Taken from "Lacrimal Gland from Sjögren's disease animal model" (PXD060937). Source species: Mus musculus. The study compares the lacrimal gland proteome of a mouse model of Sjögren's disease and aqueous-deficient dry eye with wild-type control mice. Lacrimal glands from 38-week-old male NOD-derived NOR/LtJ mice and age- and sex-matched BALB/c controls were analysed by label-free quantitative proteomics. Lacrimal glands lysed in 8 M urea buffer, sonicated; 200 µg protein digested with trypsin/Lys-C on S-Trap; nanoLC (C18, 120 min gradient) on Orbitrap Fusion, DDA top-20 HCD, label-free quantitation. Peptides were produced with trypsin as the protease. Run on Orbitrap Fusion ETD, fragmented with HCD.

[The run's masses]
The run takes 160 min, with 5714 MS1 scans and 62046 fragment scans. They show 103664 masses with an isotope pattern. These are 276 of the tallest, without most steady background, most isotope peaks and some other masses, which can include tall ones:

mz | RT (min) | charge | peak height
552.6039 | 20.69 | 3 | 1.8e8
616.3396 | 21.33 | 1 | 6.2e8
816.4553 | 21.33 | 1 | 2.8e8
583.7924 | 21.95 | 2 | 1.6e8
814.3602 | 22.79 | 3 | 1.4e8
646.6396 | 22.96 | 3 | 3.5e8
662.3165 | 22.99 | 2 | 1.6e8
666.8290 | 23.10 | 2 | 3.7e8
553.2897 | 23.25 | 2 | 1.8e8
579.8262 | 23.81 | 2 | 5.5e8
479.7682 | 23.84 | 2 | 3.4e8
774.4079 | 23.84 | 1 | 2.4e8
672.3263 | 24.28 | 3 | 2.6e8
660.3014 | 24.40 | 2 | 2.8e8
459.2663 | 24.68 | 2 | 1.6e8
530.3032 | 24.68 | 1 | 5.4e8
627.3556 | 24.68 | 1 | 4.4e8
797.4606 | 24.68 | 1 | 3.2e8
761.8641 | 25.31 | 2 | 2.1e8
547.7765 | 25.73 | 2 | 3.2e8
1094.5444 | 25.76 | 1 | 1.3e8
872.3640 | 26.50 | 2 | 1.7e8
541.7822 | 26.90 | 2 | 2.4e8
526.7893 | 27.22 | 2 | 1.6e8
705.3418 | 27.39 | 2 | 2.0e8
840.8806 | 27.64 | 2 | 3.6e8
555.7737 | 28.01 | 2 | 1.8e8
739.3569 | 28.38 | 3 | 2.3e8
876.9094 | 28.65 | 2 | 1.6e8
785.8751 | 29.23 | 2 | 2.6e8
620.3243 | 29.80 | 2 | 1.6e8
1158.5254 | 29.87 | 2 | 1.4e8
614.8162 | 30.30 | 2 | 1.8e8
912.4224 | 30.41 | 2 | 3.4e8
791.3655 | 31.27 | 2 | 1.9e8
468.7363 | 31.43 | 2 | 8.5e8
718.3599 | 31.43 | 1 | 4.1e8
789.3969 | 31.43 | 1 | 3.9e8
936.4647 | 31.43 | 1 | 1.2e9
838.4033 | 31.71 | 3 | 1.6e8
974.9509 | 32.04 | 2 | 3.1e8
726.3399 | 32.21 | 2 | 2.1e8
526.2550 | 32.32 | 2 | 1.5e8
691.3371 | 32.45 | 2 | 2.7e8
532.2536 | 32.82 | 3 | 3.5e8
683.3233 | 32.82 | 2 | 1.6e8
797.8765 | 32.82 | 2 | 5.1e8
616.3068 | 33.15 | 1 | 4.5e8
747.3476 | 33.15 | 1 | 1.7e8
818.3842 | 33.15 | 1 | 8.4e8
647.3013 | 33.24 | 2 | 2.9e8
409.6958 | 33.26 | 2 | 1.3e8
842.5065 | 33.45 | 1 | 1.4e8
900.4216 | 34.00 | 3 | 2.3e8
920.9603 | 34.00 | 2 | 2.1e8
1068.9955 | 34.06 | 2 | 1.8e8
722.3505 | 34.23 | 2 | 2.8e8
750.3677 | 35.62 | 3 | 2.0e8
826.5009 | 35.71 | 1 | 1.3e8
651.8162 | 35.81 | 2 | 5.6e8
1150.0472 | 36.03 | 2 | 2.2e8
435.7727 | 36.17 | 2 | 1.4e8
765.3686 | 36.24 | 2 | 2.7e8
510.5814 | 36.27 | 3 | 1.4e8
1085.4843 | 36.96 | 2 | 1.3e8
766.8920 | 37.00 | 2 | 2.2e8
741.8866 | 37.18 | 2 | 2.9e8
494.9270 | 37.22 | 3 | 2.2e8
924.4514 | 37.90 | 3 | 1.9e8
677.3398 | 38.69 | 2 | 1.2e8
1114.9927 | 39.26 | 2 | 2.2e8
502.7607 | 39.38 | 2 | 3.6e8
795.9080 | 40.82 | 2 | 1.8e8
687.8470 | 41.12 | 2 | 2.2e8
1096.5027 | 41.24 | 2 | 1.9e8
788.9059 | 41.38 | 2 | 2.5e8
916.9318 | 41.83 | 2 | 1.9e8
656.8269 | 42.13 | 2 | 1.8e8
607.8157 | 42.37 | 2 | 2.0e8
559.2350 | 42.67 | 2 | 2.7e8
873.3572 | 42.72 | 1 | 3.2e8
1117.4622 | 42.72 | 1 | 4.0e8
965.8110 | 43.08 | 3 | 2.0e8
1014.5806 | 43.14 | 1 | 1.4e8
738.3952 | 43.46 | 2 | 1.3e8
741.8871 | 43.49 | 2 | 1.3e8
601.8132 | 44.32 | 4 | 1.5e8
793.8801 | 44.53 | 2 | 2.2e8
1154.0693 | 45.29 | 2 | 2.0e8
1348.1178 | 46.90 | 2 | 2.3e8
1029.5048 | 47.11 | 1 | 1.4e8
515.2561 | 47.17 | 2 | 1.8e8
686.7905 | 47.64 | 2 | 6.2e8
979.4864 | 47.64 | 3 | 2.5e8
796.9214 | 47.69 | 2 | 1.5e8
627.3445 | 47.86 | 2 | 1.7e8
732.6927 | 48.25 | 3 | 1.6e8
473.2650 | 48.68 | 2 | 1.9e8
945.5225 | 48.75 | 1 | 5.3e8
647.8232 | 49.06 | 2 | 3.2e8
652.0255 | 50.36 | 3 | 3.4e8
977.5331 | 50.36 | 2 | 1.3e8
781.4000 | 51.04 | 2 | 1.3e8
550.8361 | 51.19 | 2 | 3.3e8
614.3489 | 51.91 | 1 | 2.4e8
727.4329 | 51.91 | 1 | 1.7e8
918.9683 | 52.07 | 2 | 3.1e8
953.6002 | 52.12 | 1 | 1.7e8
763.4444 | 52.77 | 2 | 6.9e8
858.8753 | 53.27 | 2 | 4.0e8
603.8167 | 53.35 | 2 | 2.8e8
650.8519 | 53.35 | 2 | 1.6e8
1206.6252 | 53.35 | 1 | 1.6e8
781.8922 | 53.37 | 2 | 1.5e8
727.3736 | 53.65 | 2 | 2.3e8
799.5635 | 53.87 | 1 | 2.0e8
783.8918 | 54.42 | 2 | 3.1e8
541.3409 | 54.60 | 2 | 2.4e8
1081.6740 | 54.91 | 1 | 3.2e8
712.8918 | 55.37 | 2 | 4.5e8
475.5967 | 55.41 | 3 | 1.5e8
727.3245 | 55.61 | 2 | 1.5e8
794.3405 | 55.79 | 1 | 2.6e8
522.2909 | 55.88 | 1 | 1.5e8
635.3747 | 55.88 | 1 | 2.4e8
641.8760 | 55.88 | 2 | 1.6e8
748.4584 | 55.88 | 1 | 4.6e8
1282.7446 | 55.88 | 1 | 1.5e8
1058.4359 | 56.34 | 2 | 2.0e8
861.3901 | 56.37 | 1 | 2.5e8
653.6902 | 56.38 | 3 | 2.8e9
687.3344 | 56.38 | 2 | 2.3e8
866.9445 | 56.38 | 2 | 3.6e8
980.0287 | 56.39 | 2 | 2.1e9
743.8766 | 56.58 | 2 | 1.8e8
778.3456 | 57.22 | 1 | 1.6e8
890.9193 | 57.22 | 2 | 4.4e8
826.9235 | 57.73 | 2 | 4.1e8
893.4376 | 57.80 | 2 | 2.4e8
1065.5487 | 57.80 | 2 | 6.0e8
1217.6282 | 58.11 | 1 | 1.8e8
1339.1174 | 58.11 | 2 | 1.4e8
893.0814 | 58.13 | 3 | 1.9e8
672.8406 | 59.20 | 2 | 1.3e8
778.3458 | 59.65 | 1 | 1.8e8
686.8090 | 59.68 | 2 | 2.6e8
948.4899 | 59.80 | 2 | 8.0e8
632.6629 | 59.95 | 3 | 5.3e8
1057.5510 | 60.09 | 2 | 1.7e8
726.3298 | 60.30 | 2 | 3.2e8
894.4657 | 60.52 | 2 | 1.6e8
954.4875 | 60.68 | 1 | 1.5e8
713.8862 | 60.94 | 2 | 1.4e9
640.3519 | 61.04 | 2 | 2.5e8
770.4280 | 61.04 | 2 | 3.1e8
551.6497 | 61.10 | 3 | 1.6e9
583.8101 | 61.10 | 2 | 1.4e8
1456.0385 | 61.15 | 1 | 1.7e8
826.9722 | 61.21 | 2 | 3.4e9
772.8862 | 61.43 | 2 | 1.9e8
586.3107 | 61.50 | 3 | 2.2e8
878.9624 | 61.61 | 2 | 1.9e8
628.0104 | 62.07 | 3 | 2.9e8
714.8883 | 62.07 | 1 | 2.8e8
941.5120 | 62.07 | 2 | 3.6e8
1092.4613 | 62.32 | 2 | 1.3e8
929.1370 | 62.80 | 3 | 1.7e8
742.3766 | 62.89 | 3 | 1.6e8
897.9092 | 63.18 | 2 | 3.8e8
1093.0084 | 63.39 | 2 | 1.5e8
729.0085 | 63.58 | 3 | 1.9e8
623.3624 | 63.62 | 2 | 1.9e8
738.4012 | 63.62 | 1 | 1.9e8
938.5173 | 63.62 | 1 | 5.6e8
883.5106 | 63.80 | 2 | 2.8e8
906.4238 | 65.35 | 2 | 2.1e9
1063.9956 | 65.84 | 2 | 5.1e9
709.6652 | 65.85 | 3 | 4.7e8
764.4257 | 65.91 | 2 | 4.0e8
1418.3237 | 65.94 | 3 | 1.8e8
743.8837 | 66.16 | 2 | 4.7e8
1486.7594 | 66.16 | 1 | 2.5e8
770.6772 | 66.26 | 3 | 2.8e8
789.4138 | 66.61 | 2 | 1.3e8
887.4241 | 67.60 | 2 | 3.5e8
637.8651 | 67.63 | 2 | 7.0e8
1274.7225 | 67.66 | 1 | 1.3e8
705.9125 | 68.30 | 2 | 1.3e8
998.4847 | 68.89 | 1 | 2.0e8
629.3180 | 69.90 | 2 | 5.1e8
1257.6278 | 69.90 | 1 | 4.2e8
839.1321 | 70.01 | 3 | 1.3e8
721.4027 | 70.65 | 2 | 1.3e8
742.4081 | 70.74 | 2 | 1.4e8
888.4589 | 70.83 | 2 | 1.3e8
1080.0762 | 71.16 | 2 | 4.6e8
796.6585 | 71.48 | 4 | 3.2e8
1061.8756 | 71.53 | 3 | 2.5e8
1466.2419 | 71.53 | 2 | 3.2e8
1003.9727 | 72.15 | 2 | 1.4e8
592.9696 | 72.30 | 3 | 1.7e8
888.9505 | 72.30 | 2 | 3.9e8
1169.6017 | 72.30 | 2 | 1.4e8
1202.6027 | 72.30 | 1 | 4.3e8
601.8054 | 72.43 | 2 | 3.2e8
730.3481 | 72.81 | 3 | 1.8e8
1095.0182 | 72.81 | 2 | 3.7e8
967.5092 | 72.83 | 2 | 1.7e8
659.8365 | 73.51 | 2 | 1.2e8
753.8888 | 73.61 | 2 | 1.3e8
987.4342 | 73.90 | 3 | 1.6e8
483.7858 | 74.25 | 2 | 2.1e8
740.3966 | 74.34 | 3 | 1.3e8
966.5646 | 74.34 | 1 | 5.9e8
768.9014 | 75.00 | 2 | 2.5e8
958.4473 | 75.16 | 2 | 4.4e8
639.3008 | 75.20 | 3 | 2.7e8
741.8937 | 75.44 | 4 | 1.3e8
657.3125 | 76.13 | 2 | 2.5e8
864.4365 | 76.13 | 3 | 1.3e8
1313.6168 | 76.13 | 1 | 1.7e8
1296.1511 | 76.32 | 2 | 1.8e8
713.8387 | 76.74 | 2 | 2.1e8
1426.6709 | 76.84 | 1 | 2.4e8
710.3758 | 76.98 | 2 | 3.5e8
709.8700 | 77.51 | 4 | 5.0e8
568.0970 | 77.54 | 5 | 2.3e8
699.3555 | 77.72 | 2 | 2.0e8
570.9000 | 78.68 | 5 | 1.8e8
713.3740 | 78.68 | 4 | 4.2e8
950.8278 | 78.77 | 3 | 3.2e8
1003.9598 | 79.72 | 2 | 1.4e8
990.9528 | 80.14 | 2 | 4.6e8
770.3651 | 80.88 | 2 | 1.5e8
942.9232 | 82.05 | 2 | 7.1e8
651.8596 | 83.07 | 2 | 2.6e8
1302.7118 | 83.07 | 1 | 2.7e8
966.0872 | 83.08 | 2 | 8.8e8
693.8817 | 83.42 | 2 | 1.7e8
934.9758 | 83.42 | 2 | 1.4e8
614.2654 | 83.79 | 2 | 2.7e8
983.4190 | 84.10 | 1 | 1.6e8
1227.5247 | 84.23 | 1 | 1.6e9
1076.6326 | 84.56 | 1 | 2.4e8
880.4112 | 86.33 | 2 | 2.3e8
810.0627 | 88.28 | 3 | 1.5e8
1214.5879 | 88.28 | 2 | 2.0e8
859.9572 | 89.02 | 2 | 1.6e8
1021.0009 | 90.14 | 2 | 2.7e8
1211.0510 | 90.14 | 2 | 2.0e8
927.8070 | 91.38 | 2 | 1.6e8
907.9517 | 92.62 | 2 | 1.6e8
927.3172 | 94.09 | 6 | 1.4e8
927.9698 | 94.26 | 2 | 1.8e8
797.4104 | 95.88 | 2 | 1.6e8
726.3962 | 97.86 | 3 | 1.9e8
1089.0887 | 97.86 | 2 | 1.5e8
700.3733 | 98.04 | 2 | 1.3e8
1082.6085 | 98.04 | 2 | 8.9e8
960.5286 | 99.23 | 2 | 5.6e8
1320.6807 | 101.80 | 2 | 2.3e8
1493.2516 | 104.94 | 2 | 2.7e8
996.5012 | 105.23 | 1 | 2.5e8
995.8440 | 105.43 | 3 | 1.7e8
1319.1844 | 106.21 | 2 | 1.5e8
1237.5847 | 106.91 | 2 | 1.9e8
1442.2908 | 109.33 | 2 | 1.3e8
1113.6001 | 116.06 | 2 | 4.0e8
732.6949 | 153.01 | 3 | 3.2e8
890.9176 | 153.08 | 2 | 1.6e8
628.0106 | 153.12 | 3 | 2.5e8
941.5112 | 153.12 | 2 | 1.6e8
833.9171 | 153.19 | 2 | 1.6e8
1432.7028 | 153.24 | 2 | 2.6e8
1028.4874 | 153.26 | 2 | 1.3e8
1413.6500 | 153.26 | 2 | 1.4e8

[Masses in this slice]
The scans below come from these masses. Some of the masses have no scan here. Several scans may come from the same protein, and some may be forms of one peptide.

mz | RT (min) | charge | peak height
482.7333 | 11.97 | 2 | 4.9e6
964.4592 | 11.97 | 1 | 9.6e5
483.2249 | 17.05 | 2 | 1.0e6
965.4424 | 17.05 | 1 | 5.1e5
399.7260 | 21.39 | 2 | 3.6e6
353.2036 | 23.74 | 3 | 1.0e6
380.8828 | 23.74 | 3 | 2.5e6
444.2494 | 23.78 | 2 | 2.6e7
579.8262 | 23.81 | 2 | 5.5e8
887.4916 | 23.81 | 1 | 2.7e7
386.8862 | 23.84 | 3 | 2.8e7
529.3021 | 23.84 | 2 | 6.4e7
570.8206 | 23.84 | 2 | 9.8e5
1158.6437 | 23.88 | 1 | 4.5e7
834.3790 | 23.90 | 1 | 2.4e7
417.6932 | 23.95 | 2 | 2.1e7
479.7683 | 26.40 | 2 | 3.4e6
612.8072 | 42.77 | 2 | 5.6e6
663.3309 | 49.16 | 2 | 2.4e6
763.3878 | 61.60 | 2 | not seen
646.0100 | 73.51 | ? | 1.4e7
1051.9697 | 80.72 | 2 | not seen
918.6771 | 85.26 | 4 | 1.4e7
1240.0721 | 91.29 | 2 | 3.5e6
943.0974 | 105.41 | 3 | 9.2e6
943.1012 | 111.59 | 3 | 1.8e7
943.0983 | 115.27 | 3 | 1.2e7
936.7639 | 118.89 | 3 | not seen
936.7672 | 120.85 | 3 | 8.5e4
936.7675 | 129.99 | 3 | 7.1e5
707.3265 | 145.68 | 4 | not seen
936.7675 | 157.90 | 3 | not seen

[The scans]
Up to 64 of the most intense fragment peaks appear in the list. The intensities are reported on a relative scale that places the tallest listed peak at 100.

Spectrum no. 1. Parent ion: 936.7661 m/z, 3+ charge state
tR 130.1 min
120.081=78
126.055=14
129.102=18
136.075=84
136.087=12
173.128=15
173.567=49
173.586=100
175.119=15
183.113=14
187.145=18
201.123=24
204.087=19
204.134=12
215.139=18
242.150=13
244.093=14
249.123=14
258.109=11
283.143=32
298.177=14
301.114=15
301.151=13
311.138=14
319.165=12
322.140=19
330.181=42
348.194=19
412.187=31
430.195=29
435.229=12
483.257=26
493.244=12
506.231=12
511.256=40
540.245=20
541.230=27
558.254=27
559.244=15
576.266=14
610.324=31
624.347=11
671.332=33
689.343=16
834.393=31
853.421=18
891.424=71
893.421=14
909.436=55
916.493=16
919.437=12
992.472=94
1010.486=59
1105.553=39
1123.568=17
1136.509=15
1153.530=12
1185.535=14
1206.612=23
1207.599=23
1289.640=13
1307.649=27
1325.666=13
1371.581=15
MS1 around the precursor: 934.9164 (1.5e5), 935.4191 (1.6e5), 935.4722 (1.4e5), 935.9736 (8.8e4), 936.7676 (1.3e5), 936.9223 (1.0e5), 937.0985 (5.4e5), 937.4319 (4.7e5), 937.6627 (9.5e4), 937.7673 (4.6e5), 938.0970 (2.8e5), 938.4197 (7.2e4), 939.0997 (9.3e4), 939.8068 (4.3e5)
Assigned peaks: no assignments
Proposed sequence: none found

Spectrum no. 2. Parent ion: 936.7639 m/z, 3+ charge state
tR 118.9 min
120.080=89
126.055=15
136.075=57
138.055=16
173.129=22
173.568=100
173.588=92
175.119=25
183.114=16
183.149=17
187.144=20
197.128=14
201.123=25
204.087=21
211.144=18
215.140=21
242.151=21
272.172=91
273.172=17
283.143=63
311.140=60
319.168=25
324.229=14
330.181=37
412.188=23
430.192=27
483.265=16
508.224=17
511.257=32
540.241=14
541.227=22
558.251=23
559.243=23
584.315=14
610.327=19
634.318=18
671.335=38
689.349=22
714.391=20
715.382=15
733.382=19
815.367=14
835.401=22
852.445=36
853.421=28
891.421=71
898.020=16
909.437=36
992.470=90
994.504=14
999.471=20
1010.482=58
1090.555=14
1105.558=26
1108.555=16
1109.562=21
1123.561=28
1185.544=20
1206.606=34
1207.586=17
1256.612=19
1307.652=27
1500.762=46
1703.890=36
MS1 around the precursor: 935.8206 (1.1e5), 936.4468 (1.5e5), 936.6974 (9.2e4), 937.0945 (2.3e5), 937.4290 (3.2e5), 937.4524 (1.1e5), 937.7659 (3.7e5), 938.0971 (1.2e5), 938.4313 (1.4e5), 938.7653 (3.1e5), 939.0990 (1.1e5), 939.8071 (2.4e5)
Assigned peaks: no assignments
Proposed sequence: no peptide assigned

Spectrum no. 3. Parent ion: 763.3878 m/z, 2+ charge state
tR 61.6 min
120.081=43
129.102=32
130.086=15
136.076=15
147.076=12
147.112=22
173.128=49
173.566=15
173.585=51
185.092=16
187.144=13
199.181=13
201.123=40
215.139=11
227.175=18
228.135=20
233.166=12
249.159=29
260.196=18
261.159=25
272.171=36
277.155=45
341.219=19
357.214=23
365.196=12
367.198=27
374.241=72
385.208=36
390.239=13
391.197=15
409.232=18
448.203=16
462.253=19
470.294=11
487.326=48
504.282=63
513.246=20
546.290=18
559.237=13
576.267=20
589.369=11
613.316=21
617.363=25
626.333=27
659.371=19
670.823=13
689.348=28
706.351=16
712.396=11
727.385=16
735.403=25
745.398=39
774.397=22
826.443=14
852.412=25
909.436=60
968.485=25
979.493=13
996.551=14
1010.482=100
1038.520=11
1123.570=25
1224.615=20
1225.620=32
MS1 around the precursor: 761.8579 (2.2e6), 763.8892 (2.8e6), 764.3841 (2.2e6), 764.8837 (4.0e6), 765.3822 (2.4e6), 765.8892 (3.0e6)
Assigned peaks:
y1-H2O	129.102
y1-NH3	130.086
Y immonium	136.076
y1	147.112
a2	173.128
b2	201.123
b4-H2O	385.208
y4	448.203
y5-NH3	559.237
y5	576.267
y6	689.348
y7	852.412
y8	909.436
y9	1010.482
y10	1123.570
y11	1224.615
Proposed sequence: SLTTITGYLQEDGK
Confidence: confident, 99%
Close rivals: none
From: Odorant-binding protein 1a (Obp1a, Q9D3H2)

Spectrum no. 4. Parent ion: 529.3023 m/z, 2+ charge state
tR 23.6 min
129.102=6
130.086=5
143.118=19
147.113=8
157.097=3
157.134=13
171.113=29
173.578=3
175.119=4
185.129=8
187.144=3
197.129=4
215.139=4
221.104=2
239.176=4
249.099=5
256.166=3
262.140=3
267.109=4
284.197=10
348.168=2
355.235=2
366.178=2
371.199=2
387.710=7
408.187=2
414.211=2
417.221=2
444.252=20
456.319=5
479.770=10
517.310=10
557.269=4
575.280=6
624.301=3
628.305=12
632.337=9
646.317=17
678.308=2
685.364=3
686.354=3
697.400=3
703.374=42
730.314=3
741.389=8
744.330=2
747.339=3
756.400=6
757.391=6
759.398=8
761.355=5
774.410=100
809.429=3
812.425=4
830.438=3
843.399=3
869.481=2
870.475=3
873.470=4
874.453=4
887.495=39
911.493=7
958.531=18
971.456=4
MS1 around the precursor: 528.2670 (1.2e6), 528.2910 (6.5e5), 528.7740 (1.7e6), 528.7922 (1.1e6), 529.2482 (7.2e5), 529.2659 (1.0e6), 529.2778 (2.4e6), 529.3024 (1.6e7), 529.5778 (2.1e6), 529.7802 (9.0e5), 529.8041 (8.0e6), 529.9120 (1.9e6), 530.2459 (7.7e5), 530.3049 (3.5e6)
Assigned peaks:
y1-H2O	129.102
y1-NH3	130.086
a2	143.118
y1	147.113
int AI-CO	157.134
b2	171.113
int AI	185.129
int AIA	256.166
y2	262.140
b3	284.197
b4	355.235
y7^2	387.710
int AADR	414.211
y8^2	444.252
y9^2	479.770
y4	517.310
y5	632.337
y6-H2O	685.364
y6-NH3	686.354
b7	697.400
y6	703.374
y7-H2O	756.400
y7-NH3	757.391
y7	774.410
y8-H2O	869.481
y8-NH3	870.475
y8	887.495
b9	911.493
y9	958.531
Proposed sequence: VAIAADRVDK
Confidence: confident, 99%
Close rivals: none
From: Odorant-binding protein 1a (Obp1a, Q9D3H2)

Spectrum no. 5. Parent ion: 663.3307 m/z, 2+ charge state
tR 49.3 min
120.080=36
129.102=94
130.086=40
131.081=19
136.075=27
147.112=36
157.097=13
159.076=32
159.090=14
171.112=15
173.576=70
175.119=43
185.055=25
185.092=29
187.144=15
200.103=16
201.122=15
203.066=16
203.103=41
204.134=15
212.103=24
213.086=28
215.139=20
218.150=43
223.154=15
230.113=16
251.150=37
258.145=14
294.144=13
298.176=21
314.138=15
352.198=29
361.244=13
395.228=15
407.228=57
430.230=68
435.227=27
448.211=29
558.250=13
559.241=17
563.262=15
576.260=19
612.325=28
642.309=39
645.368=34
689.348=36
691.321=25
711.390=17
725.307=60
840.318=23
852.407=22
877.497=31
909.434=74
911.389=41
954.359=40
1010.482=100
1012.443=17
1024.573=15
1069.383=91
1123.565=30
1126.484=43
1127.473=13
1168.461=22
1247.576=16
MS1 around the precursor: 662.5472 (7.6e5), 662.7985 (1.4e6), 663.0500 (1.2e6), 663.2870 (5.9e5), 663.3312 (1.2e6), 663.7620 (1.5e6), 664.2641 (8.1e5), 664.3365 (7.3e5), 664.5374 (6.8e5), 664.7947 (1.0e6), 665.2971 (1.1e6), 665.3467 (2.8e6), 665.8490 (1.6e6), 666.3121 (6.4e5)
Relative to scan 3, the neutral mass is about 200.11 Da lighter. The peaks in common include that scan's y1, y5, y6, y7, y8, y9 and y10.
Assigned peaks:
y1-H2O	129.102
y1-NH3	130.086
Y immonium	136.075
y1	147.112
b2-H2O	185.092
b2	203.103
y2	204.134
b3-H2O	298.176
int ITGY	435.227
y5-H2O	558.250
y5-NH3	559.241
y5	576.260
y6	689.348
y7	852.407
y8	909.434
y9	1010.482
y10	1123.565
Proposed sequence: TTITGYLQEDGK
Confidence: confident, 99%
Close rivals: none
From: Odorant-binding protein 1a (Obp1a, Q9D3H2)

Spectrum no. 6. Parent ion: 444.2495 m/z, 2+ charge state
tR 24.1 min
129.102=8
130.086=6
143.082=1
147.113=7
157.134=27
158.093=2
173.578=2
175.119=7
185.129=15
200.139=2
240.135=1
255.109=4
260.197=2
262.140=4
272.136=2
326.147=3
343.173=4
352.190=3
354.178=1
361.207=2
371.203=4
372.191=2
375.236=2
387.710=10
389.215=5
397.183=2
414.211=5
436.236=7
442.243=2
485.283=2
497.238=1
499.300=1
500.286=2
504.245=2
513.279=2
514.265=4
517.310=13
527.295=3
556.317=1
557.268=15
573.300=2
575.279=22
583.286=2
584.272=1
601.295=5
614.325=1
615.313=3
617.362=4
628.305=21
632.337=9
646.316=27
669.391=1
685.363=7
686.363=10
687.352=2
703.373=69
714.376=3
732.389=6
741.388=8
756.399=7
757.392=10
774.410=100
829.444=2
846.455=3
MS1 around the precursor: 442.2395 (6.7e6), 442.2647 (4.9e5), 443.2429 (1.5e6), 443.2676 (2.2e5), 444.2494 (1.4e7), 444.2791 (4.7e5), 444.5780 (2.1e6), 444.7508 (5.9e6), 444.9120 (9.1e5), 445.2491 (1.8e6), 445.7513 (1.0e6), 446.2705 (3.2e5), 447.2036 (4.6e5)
Relative to scan 4, this peptide measures about 170.11 Da lighter. Shared peaks include that scan's y1, y2, y4, y5, y6, y7 and y7^2. Shifted by that mass: that scan's b4 to 185.129 (b2 here), b7 to 527.295 (b5 here), b9 to 741.388 (b7 here).
Assigned peaks:
y1-H2O	129.102
y1-NH3	130.086
int AA	143.082
y1	147.113
a2	157.134
b2	185.129
y2	262.140
int DR	272.136
int ADR	343.173
y6^2	352.190
y3	361.207
int DRV	371.203
y7^2	387.710
int AADR	414.211
int ADRV	442.243
y4-H2O	499.300
y4-NH3	500.286
y4	517.310
b5	527.295
y5-H2O	614.325
y5-NH3	615.313
y5	632.337
y6-H2O	685.363
y6	703.373
b7	741.388
y7-H2O	756.399
y7-NH3	757.392
y7	774.410
Proposed sequence: IAADRVDK
Confidence: confident, 99%
Close rivals: none
From: Odorant-binding protein 1a (Obp1a, Q9D3H2)

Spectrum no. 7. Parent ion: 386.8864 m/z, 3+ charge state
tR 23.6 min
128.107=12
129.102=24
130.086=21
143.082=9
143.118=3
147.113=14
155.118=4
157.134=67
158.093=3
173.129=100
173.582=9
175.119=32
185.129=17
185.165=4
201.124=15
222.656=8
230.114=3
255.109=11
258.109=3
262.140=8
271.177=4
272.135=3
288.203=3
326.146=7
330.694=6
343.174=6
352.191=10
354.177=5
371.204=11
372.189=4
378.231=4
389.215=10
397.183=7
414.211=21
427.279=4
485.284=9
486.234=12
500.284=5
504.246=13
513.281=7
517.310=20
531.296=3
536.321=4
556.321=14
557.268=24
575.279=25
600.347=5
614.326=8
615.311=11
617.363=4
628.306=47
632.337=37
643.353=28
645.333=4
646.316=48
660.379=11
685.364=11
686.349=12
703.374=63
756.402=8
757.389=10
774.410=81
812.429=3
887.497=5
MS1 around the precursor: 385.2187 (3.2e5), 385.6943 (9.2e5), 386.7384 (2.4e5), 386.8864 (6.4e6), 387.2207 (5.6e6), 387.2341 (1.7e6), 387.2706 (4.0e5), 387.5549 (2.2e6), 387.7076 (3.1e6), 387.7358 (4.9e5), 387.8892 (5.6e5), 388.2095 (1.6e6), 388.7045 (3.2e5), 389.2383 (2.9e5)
Against scan 4, this peptide measures about 101.05 Da heavier. The two peak together, so the shorter may have broken off the longer in the ion source. Recurring here: scan 4's y1, y2, y4, y5, y6, y7 and y8.
Assigned peaks:
y1-H2O	129.102
y1-NH3	130.086
int AA	143.082
y1	147.113
int AI-CO	157.134
a2	173.129
int AI	185.129
b2	201.124
int AAD	258.109
y2	262.140
int DR	272.135
int ADR	343.174
y6^2	352.191
int DRV	371.204
int AADR	414.211
int DRVD	486.234
y4-NH3	500.284
y4	517.310
y5-H2O	614.326
y5-NH3	615.311
y5	632.337
y6-H2O	685.364
y6-NH3	686.349
y6	703.374
y7-H2O	756.402
y7-NH3	757.389
y7	774.410
y8	887.497
Proposed sequence: TVAIAADRVDK
Confidence: confident, 99%
Close rivals: none
From: Odorant-binding protein 1a (Obp1a, Q9D3H2)

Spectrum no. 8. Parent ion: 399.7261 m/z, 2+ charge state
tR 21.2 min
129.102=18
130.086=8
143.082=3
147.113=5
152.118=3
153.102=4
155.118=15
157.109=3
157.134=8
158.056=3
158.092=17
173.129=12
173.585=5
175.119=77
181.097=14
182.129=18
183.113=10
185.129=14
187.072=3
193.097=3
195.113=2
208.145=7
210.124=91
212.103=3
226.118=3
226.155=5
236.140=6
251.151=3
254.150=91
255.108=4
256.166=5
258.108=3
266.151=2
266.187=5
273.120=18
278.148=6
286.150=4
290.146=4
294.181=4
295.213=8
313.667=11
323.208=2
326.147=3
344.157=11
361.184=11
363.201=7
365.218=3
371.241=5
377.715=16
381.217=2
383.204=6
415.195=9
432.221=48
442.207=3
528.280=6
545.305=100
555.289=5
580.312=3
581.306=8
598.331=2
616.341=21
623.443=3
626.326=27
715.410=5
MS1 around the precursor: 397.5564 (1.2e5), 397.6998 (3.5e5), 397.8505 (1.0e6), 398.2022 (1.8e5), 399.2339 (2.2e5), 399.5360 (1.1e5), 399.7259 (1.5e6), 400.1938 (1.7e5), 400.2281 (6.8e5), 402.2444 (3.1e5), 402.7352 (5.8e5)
Assigned peaks:
int AA	143.082
a2	155.118
y1-H2O	157.109
int AI-CO	157.134
y1-NH3	158.092
y1	175.119
b2	183.113
int AI	185.129
int AD	187.072
a3	226.155
b3-H2O	236.140
b3	254.150
int AIA	256.166
int AAD	258.108
y2-NH3	273.120
y2	290.146
y3-NH3	344.157
y3	361.184
y4-NH3	415.195
y4	432.221
y5-NH3	528.280
y5	545.305
y6-H2O	598.331
y6	616.341
y7	715.410
Proposed sequence: T(-18.01)VAIAADR
Confidence: probable, 90%
Close rivals: none
From: Odorant-binding protein 1a (Obp1a, Q9D3H2)

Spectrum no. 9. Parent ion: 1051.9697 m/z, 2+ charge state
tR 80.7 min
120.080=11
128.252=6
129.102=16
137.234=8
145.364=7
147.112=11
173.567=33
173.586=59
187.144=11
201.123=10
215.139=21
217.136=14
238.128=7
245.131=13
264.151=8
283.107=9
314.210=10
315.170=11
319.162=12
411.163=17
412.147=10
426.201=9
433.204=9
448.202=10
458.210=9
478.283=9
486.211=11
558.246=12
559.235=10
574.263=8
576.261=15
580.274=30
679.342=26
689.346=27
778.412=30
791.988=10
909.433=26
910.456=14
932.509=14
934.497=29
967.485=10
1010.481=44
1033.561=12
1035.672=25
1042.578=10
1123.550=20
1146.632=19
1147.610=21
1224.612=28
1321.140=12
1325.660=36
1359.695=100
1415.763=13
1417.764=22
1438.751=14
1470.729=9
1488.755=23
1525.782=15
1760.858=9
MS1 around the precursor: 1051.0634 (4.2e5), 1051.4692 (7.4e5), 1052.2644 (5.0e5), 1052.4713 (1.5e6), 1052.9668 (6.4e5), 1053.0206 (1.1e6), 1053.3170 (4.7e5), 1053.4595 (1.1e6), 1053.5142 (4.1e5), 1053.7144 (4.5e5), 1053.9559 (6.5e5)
Against scan 3, the neutral mass is about 577.16 Da heavier. Recurring here: scan 3's y1, y4, y5, y6, y8, y9, y10 and y11.
Assigned peaks:
y1-H2O	129.102
y1	147.112
b3-H2O	283.107
y3	319.162
b4-H2O	411.163
b4-NH3	412.147
y4	448.202
y5-H2O	558.246
y5-NH3	559.235
y5	576.261
y6	689.346
y8	909.433
y9	1010.481
y10	1123.550
y11	1224.612
y12	1325.660
y13	1438.751
y14	1525.782
Proposed sequence: ENGQC(+45.99)SLTTITGYLQEDGK
Confidence: confident, 99%
Close rivals: none
From: Odorant-binding protein 1a (Obp1a, Q9D3H2)

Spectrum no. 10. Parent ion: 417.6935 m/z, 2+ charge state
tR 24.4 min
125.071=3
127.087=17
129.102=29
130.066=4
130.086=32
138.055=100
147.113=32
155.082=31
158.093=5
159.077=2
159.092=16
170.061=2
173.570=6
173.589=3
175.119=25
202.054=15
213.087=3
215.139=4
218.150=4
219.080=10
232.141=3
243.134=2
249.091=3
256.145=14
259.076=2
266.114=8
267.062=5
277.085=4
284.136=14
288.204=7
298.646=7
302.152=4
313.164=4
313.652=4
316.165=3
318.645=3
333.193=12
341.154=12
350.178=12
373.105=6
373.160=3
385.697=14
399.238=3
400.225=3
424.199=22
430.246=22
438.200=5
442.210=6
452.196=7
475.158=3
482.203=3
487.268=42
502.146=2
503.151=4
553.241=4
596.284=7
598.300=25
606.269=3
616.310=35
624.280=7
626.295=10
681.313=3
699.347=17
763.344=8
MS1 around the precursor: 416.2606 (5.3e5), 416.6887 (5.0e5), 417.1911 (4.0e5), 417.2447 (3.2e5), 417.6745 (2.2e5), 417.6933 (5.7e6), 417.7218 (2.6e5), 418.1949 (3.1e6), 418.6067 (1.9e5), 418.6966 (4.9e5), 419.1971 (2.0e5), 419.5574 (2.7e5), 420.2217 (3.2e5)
Assigned peaks:
y1-H2O	129.102
y1-NH3	130.086
y1	147.113
b2-CH4SO	155.082
W immonium	159.092
b2	219.080
y2-NH3	316.165
y2	333.193
parent-CH4SO^2	385.697
y3	430.246
b5-CH4SO	438.200
y4	487.268
y5-H2O	598.300
y5	616.310
b6-CH4SO	624.280
y6-CH4SO	699.347
y6	763.344
Proposed sequence: AM(+15.99)EGPWK
Confidence: confident, 99%
Close rivals: none
From: Odorant-binding protein 1a (Obp1a, Q9D3H2)

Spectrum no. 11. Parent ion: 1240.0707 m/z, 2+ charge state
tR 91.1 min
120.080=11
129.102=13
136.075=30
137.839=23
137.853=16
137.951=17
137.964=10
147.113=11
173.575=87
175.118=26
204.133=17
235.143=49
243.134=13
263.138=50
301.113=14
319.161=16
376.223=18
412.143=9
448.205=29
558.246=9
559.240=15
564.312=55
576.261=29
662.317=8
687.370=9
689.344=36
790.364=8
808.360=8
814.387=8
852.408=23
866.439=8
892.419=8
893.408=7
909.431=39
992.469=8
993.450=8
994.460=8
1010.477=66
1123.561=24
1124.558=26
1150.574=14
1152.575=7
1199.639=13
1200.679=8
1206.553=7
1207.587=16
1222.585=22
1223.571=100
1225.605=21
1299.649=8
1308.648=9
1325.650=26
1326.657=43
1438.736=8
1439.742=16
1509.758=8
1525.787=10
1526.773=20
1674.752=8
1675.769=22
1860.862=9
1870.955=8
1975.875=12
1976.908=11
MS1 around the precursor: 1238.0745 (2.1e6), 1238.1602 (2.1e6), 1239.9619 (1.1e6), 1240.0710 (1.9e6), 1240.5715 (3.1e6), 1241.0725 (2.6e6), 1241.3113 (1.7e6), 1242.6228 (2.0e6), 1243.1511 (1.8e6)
Relative to scan 9, this peptide measures about 376.20 Da heavier. Recurring here: scan 9's y5, y6, y8, y9, y10, y12, y13 and y14.
Assigned peaks:
y1-H2O	129.102
Y immonium	136.075
y1	147.113
y2	204.133
a2	235.143
b2	263.138
int ENG	301.113
y3	319.161
y4	448.205
y5-H2O	558.246
y5-NH3	559.240
y5	576.261
y6	689.344
y7	852.408
y16-NH3^2	893.408
y8	909.431
y9-H2O	992.469
y9-NH3	993.450
y9-NH3+i	994.460
y9	1010.477
y10	1123.561
y10+i	1124.558
y11-NH3	1207.587
y12	1325.650
y13	1438.736
y14	1525.787
y15	1674.752
Proposed sequence: YVNENGQC(+45.99)SLTTITGYLQEDGK
Confidence: probable, 90%
Close rivals: none
From: Odorant-binding protein 1a (Obp1a, Q9D3H2)

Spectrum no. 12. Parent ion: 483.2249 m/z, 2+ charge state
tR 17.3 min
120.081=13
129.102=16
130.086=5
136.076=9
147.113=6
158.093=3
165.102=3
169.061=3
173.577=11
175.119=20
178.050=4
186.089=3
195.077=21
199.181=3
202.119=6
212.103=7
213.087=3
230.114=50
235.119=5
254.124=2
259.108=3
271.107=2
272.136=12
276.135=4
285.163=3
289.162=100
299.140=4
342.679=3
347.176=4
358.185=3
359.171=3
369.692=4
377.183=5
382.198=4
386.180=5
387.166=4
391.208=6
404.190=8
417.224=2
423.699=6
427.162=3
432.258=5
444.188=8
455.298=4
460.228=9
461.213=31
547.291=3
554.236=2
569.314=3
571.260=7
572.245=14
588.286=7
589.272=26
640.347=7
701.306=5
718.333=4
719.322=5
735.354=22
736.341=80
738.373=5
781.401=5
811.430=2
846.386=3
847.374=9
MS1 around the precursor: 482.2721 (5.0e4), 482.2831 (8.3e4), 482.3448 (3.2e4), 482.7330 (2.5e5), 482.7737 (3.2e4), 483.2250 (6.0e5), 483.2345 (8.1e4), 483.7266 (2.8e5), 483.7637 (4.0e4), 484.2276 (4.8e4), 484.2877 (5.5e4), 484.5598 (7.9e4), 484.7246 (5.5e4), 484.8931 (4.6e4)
Assigned peaks:
F immonium	120.081
y1-NH3	158.093
y1	175.119
int QG	186.089
a2	202.119
b2-H2O	212.103
b2-NH3	213.087
b2	230.114
y2-NH3	272.136
int QF	276.135
y2	289.162
b3-H2O	359.171
b3	377.183
y3-H2O	386.180
y3-NH3	387.166
y3	404.190
y4-NH3	444.188
y4	461.213
y5-NH3	572.245
y5	589.272
y6	736.341
y7-NH3	847.374
Proposed sequence: TQFQGN(+0.98)NR
Confidence: confident, 98%
Close rivals: none
From: Odorant-binding protein 1a (Obp1a, Q9D3H2)

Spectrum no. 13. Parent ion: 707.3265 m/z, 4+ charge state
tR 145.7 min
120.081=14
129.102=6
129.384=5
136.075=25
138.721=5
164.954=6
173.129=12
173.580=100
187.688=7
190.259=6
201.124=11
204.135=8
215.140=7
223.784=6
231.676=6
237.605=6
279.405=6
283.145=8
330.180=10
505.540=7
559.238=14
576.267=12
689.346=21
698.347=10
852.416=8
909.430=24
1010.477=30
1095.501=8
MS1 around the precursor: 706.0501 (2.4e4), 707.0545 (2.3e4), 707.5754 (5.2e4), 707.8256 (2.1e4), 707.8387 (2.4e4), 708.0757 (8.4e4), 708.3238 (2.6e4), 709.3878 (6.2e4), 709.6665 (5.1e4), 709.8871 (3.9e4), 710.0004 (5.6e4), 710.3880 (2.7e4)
Relative to scan 11, this peptide measures about 347.15 Da heavier. Shared peaks include scan 11's y2, y5, y6, y7, y8 and y9.
Assigned peaks:
F immonium	120.081
y1-H2O	129.102
Y immonium	136.075
a2	173.129
b2	201.124
y2	204.135
int LT	215.140
b3-H2O	330.180
y5-NH3	559.238
y5	576.267
y6	689.346
y7	852.416
y8	909.430
y9	1010.477
Proposed sequence: VTFYVNENGQC(+45.99)SLTTITGYLQEDGK
Confidence: probable, 90%
Close rivals: none
From: Odorant-binding protein 1a (Obp1a, Q9D3H2)

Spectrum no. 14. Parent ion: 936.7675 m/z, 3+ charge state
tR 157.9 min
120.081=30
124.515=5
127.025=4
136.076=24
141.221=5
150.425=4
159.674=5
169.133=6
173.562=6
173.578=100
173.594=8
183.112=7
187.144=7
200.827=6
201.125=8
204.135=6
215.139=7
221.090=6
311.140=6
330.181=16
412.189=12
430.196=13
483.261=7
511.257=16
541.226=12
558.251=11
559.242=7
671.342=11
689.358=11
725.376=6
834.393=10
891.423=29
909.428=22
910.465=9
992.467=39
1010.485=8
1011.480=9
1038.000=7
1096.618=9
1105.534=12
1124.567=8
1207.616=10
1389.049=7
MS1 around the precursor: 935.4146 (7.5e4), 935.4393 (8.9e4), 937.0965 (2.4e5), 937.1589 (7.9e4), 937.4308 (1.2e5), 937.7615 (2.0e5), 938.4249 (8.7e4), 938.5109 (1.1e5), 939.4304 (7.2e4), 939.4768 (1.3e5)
Assigned peaks: no assignments
Proposed sequence: none found

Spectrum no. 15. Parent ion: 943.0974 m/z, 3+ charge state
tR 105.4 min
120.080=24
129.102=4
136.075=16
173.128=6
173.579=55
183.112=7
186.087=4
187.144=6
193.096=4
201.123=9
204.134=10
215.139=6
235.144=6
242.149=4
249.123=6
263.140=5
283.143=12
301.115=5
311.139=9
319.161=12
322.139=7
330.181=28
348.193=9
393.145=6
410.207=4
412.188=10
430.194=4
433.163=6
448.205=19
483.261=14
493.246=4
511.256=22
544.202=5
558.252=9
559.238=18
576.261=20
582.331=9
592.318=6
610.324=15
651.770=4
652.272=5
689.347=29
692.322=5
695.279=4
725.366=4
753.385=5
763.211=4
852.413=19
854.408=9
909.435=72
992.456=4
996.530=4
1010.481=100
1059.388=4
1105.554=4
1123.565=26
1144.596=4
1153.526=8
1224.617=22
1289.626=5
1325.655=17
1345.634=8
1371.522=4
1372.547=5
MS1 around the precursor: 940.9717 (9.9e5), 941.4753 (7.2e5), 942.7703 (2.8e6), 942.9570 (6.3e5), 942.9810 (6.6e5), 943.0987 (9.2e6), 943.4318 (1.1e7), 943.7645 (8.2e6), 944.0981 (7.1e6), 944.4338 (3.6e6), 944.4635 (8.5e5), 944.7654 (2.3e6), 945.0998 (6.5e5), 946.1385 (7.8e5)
Relative to scan 13, the neutral mass is about 0.99 Da heavier. Recurring here: that scan's b2, y2, y5, y6, y7, y8 and y9.
Assigned peaks:
F immonium	120.080
y1-H2O	129.102
Y immonium	136.075
a2	173.128
b2-H2O	183.112
int GQ	186.087
int LT-CO	187.144
b2	201.123
y2	204.134
int LT	215.139
int YV-CO	235.144
int LQ	242.149
int TF	249.123
int YV	263.140
int FY-CO	283.143
int N(+0.98)GQ	301.115
int FY	311.139
y3	319.161
int TGY	322.139
b3-H2O	330.181
b3	348.193
int FYV	410.207
int TFY	412.188
y4-H2O	430.194
y4	448.205
a4	483.261
b4-H2O	493.246
b4	511.256
y5-H2O	558.252
y5-NH3	559.238
y5	576.261
a5	582.331
b5-H2O	592.318
b5	610.324
y6	689.347
y7	852.413
y8	909.435
y9	1010.481
y10-H2O	1105.554
y10	1123.565
b10	1153.526
y11	1224.617
y12	1325.655
b12-H2O	1371.522
Proposed sequence: VTFYVNEN(+0.98)GQC(+45.99)SLTTITGYLQEDGK
Confidence: likely, 70%
Close rivals: VTFYVN(+0.98)ENGQC(+45.99)SLTTITGYLQEDGK [unlikely, 25%]
The fragments leave the site open.
From: Odorant-binding protein 1a (Obp1a, Q9D3H2)

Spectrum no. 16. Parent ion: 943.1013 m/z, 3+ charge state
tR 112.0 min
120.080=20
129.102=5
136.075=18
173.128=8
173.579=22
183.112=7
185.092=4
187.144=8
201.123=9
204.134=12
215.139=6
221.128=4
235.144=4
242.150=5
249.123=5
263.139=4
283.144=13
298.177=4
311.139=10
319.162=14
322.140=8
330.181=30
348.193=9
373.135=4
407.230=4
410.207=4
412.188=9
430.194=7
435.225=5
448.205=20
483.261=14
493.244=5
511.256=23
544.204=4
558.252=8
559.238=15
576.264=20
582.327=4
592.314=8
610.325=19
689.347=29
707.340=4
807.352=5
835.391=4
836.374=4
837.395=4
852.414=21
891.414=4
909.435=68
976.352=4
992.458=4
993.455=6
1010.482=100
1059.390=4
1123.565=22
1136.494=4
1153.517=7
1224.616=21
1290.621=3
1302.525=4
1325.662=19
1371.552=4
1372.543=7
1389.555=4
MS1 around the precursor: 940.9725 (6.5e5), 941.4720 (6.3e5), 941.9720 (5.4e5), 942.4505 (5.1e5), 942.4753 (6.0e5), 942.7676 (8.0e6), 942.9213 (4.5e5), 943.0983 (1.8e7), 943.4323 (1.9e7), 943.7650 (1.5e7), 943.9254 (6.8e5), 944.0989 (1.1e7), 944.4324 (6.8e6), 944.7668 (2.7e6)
Compared with scan 13, the neutral mass is about 1.01 Da heavier. Recurring here: that scan's b2, y2, y5, y6, y7, y8 and y9.
Assigned peaks:
F immonium	120.080
y1-H2O	129.102
Y immonium	136.075
a2	173.128
b2-H2O	183.112
int LT-CO	187.144
b2	201.123
y2	204.134
int LT	215.139
int TF-CO	221.128
int YV-CO	235.144
int LQ	242.150
int TF	249.123
int YV	263.139
int FY-CO	283.144
int FY	311.139
y3	319.162
int TGY	322.140
b3-H2O	330.181
b3	348.193
int QED	373.135
int FYV	410.207
int TFY	412.188
y4-H2O	430.194
int ITGY	435.225
y4	448.205
a4	483.261
b4-H2O	493.244
b4	511.256
y5-H2O	558.252
y5-NH3	559.238
y5	576.264
a5	582.327
b5-H2O	592.314
b5	610.325
y6	689.347
b6-NH3	707.340
y7	852.414
y8	909.435
y9-NH3	993.455
y9	1010.482
y10	1123.565
b10-NH3	1136.494
b10	1153.517
y11	1224.616
b11	1302.525
y12	1325.662
b12	1389.555
Proposed sequence: VTFYVNEN(+0.98)GQC(+45.99)SLTTITGYLQEDGK
Confidence: likely, 75%
Close rivals: VTFYVN(+0.98)ENGQC(+45.99)SLTTITGYLQEDGK [unlikely, 5%]
The fragments leave the site open.
From: Odorant-binding protein 1a (Obp1a, Q9D3H2), if the peptide is right

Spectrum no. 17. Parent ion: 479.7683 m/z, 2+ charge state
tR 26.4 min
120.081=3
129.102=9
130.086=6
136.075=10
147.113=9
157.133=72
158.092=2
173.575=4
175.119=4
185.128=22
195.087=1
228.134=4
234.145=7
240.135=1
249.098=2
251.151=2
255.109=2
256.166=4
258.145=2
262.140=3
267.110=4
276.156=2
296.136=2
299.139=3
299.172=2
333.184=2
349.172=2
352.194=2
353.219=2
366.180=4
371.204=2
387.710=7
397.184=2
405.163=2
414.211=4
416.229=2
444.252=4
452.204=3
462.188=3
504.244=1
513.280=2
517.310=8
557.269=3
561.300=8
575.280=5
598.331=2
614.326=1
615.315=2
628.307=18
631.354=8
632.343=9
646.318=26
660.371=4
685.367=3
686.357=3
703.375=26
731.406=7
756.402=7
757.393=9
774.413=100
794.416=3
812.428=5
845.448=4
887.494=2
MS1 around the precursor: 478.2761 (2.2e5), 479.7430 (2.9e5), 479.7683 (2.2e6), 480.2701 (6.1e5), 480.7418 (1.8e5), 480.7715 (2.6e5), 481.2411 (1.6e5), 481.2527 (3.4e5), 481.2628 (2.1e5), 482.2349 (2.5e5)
Relative to scan 6, the neutral mass is about 71.04 Da heavier. The peaks in common include scan 6's y1, y2, y4, y5, y6, y6^2, y7 and y7^2. Moved by the same mass: that scan's b2 to 256.166 (b3 here), b5 to 598.331 (b6 here), b7 to 812.428 (b8 here).
Assigned peaks:
y1-H2O	129.102
y1-NH3	130.086
y1	147.113
a2	157.133
b2	185.128
b3	256.166
y2	262.140
y6^2	352.194
int DRV	371.204
y7^2	387.710
int AADR	414.211
y8^2	444.252
y4	517.310
b6	598.331
y5-H2O	614.326
y5-NH3	615.315
y5	632.343
y6-H2O	685.367
y6	703.375
y7-H2O	756.402
y7-NH3	757.393
y7	774.413
b8-H2O	794.416
b8	812.428
y8	887.494
Proposed sequence: AIAADRVDK
Confidence: confident, 99%
Close rivals: none
From: Odorant-binding protein 1a (Obp1a, Q9D3H2)

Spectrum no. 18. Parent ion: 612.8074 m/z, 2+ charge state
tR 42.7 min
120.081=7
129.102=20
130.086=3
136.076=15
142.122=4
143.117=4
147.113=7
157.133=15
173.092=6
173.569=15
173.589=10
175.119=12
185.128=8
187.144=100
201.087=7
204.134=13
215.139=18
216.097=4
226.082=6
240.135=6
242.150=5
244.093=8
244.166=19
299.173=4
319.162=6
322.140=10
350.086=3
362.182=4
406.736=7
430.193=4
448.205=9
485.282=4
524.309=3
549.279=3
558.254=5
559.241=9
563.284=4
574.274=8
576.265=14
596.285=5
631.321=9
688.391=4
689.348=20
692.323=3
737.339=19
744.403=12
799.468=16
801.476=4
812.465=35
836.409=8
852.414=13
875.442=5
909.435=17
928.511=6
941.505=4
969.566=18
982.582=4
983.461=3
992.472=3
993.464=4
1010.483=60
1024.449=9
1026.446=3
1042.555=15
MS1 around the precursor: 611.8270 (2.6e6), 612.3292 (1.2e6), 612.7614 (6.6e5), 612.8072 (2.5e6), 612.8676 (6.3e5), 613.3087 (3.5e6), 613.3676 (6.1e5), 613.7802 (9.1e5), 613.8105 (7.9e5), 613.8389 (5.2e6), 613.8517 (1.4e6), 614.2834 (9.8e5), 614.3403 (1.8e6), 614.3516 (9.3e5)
Compared with scan 5, this peptide measures about 101.05 Da lighter. The peaks in common include scan 5's y1, y2, y5, y6, y7, y8 and y9.
Assigned peaks:
y1-H2O	129.102
y1-NH3	130.086
Y immonium	136.076
y1	147.113
a2	187.144
y2	204.134
b2	215.139
int LQ	242.150
y3	319.162
int TGY	322.140
y4-H2O	430.193
y4	448.205
y5-H2O	558.254
y5-NH3	559.241
y5	576.265
y6	689.348
y7	852.414
y8	909.435
y9-H2O	992.472
y9-NH3	993.464
y9	1010.483
Proposed sequence: TITGYLQEDGK
Confidence: confident, 99%
Close rivals: none
From: Odorant-binding protein 1a (Obp1a, Q9D3H2)

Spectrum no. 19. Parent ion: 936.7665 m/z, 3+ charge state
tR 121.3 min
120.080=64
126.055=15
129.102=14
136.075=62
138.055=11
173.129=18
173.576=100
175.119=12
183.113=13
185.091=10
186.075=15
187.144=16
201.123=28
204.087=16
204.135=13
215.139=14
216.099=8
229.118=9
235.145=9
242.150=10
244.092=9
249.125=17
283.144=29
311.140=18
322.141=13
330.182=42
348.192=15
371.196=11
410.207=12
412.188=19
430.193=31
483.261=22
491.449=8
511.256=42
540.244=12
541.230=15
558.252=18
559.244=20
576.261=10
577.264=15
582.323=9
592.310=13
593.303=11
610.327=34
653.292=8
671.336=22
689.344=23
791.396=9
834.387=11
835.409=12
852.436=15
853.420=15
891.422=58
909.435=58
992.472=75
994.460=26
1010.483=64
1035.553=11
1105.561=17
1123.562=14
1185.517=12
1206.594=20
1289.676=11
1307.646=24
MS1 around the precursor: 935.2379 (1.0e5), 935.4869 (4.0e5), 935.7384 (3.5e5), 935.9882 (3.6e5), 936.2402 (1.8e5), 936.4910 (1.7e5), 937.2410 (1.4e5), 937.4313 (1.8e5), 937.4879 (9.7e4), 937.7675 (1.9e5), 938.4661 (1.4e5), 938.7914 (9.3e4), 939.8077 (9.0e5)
Assigned peaks: no assignments
Proposed sequence: unknown

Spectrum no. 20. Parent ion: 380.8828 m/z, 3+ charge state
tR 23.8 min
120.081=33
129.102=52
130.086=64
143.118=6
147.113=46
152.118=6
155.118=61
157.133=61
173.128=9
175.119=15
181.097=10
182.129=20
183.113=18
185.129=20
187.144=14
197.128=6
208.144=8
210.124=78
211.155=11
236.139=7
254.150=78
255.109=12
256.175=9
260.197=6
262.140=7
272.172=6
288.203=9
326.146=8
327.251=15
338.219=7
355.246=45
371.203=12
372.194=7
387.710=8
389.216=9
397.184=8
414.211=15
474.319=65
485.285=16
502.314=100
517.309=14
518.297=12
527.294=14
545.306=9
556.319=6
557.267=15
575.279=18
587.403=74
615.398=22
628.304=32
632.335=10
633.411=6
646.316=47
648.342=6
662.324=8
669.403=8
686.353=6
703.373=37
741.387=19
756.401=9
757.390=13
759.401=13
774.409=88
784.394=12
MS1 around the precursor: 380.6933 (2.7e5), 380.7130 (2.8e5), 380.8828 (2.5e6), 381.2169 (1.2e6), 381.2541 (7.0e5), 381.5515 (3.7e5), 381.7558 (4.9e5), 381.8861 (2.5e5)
Against scan 7, this peptide measures about 18.01 Da lighter. Recurring here: that scan's y1, y2, y4, y5, y6 and y7. Shifted by that mass: scan 7's b2 to 183.113.
Assigned peaks:
y1-H2O	129.102
y1-NH3	130.086
y1	147.113
a2	155.118
b2	183.113
b3-H2O	236.139
b3	254.150
y2	262.140
int DRV	371.203
y7^2	387.710
int AADR	414.211
y4	517.309
y5	632.335
y6-NH3	686.353
y6	703.373
y7-H2O	756.401
y7-NH3	757.390
y7	774.409
Proposed sequence: T(-18.01)VAIAADRVDK
Confidence: probable, 85%
Close rivals: none
From: Odorant-binding protein 1a (Obp1a, Q9D3H2)

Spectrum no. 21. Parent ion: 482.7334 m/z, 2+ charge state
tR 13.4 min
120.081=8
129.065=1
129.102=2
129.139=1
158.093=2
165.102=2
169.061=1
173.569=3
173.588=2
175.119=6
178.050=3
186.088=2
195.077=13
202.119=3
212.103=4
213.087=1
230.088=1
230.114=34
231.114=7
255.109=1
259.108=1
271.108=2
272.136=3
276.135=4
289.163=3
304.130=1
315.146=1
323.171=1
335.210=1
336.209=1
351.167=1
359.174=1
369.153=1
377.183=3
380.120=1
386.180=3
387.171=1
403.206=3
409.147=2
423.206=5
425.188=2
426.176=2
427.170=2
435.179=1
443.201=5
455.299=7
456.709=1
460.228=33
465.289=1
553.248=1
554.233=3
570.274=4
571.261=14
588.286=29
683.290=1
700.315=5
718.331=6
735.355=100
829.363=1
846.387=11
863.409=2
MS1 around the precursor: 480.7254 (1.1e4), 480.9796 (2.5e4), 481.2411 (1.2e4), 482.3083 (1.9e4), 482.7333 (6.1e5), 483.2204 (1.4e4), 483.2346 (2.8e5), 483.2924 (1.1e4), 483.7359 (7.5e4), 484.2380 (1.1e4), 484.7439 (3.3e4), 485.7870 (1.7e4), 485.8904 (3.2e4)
Compared with scan 12, the neutral mass is about 0.98 Da lighter. Shared peaks include that scan's b2, b3, y1 and y2. Moved by the same mass: that scan's y3 to 403.206, y4 to 460.228, y5 to 588.286, y6 to 735.355.
Assigned peaks:
F immonium	120.081
y1-NH3	158.093
y1	175.119
int QG	186.088
a2	202.119
b2-H2O	212.103
b2-NH3	213.087
b2	230.114
y2-NH3	272.136
int QF	276.135
y2	289.163
b3-H2O	359.174
b3	377.183
y3-NH3	386.180
y3	403.206
y4-NH3	443.201
y4	460.228
y5-NH3	571.261
y5	588.286
y6-NH3	718.331
y6	735.355
y7-NH3	846.387
y7	863.409
Proposed sequence: TQFQGNNR
Confidence: confident, 99%
Close rivals: none
From: Odorant-binding protein 1a (Obp1a, Q9D3H2)

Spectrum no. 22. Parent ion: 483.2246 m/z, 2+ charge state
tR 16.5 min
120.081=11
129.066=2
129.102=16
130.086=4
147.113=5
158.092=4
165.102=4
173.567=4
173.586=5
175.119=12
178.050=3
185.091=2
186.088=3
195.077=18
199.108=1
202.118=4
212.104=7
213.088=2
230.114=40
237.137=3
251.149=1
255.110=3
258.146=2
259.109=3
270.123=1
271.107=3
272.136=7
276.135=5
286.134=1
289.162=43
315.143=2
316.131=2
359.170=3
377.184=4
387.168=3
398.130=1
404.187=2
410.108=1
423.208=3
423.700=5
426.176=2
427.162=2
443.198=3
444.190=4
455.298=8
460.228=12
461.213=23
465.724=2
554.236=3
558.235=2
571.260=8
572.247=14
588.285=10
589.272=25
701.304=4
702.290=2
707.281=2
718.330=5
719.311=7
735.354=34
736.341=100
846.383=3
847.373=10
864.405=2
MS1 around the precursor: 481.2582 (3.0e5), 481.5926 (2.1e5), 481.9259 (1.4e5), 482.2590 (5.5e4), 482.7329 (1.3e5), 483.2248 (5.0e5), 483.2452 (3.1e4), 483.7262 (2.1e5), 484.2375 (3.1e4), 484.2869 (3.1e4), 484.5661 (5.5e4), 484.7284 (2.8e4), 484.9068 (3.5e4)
The same precursor as scan 12. Recurring here: scan 12's b2, b3, y1, y2, y3, y4, y5 and y6.
Assigned peaks:
F immonium	120.081
y1-NH3	158.092
y1	175.119
int QG	186.088
a2	202.118
b2-H2O	212.104
b2-NH3	213.088
b2	230.114
y2-NH3	272.136
int QF	276.135
y2	289.162
b3-H2O	359.170
b3	377.184
y3-NH3	387.168
y3	404.187
y4-NH3	444.190
y4	461.213
y5-NH3	572.247
y5	589.272
y6-NH3	719.311
y6	736.341
y7-NH3	847.373
y7	864.405
Proposed sequence: TQFQGN(+0.98)NR
Confidence: confident, 99%
Close rivals: none
From: Odorant-binding protein 1a (Obp1a, Q9D3H2)

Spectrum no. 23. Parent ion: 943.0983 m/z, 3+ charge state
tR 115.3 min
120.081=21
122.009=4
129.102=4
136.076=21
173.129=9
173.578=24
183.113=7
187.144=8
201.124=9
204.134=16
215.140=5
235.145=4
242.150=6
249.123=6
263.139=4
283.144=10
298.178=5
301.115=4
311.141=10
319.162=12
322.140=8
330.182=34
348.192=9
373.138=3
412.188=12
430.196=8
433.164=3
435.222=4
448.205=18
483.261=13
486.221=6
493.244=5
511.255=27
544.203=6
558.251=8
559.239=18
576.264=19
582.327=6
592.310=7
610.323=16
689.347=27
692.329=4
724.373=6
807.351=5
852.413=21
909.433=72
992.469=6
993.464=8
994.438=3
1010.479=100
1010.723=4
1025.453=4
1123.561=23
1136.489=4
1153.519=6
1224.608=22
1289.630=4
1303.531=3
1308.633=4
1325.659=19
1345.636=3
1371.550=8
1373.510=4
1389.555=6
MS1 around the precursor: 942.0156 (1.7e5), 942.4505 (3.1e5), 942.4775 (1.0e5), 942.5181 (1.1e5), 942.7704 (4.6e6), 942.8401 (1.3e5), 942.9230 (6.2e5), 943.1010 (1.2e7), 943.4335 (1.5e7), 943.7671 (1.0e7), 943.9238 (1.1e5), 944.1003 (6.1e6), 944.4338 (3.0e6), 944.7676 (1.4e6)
Against scan 13, the neutral mass is about 1.00 Da heavier. Shared peaks include that scan's b2, y2, y5, y6, y7, y8 and y9.
Assigned peaks:
F immonium	120.081
y1-H2O	129.102
Y immonium	136.076
a2	173.129
b2-H2O	183.113
int LT-CO	187.144
b2	201.124
y2	204.134
int LT	215.140
int YV-CO	235.145
int LQ	242.150
int TF	249.123
int YV	263.139
int FY-CO	283.144
int N(+0.98)GQ	301.115
int FY	311.141
y3	319.162
int TGY	322.140
b3-H2O	330.182
b3	348.192
int QED	373.138
int TFY	412.188
y4-H2O	430.196
int ITGY	435.222
y4	448.205
a4	483.261
int LQED	486.221
b4-H2O	493.244
b4	511.255
y5-H2O	558.251
y5-NH3	559.239
y5	576.264
a5	582.327
b5-H2O	592.310
b5	610.323
y6	689.347
b6	724.373
y7	852.413
y8	909.433
y9-H2O	992.469
y9-H2O+i	993.464
y9	1010.479
b9	1025.453
y10	1123.561
b10-NH3	1136.489
b10	1153.519
y11	1224.608
y12-NH3	1308.633
y12	1325.659
b12	1389.555
Proposed sequence: VTFYVNEN(+0.98)GQC(+45.99)SLTTITGYLQEDGK
Confidence: probable, 90%
Close rivals: none
From: Odorant-binding protein 1a (Obp1a, Q9D3H2)

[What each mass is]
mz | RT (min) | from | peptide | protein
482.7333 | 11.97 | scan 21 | TQFQGNNR | Obp1a
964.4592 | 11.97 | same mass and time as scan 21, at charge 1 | TQFQGNNR | Obp1a
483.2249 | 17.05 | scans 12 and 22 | TQFQGN(+0.98)NR | Obp1a
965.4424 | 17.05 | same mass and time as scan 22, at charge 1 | TQFQGN(+0.98)NR | Obp1a
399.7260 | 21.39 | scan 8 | T(-18.01)VAIAADR | Obp1a
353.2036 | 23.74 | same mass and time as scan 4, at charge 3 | VAIAADRVDK | Obp1a
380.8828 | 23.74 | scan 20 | T(-18.01)VAIAADRVDK | Obp1a
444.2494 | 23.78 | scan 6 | IAADRVDK | Obp1a
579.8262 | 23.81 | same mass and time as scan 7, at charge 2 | TVAIAADRVDK | Obp1a
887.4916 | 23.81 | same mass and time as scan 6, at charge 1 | IAADRVDK | Obp1a
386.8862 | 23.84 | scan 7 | TVAIAADRVDK | Obp1a
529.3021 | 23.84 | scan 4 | VAIAADRVDK | Obp1a
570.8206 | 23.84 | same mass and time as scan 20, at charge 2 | T(-18.01)VAIAADRVDK | Obp1a
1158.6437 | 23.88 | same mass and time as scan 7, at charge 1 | TVAIAADRVDK | Obp1a
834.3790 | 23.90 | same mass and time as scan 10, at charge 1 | AM(+15.99)EGPWK | Obp1a
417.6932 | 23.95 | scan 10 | AM(+15.99)EGPWK | Obp1a
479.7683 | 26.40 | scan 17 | AIAADRVDK | Obp1a
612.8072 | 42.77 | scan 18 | TITGYLQEDGK | Obp1a
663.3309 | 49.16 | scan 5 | TTITGYLQEDGK | Obp1a
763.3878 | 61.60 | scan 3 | SLTTITGYLQEDGK | Obp1a
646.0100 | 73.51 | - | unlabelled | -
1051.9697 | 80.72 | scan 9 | ENGQC(+45.99)SLTTITGYLQEDGK | Obp1a
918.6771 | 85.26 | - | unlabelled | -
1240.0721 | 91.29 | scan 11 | YVNENGQC(+45.99)SLTTITGYLQEDGK | Obp1a
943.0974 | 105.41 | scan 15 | VTFYVNEN(+0.98)GQC(+45.99)SLTTITGYLQEDGK (site uncertain) | Obp1a
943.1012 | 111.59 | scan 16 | VTFYVNEN(+0.98)GQC(+45.99)SLTTITGYLQEDGK (uncertain) | Obp1a, if the peptide is right
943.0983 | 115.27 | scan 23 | VTFYVNEN(+0.98)GQC(+45.99)SLTTITGYLQEDGK | Obp1a
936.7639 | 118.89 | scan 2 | unlabelled | -
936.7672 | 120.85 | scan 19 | unlabelled | -
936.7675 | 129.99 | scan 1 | unlabelled | -
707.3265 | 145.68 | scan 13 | VTFYVNENGQC(+45.99)SLTTITGYLQEDGK | Obp1a
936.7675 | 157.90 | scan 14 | unlabelled | -

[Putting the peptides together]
- Scans 3, 4, 5, 6, 7, 8, 9, 10, 11, 12, 13, 15, 17, 18, 20, 21, 22 and 23: 13 peptides of Odorant-binding protein 1a (Obp1a, Q9D3H2). These scans cover residues 17-34, 59-83 and 87-94 of its 163 residues. Scan 16 may belong here too.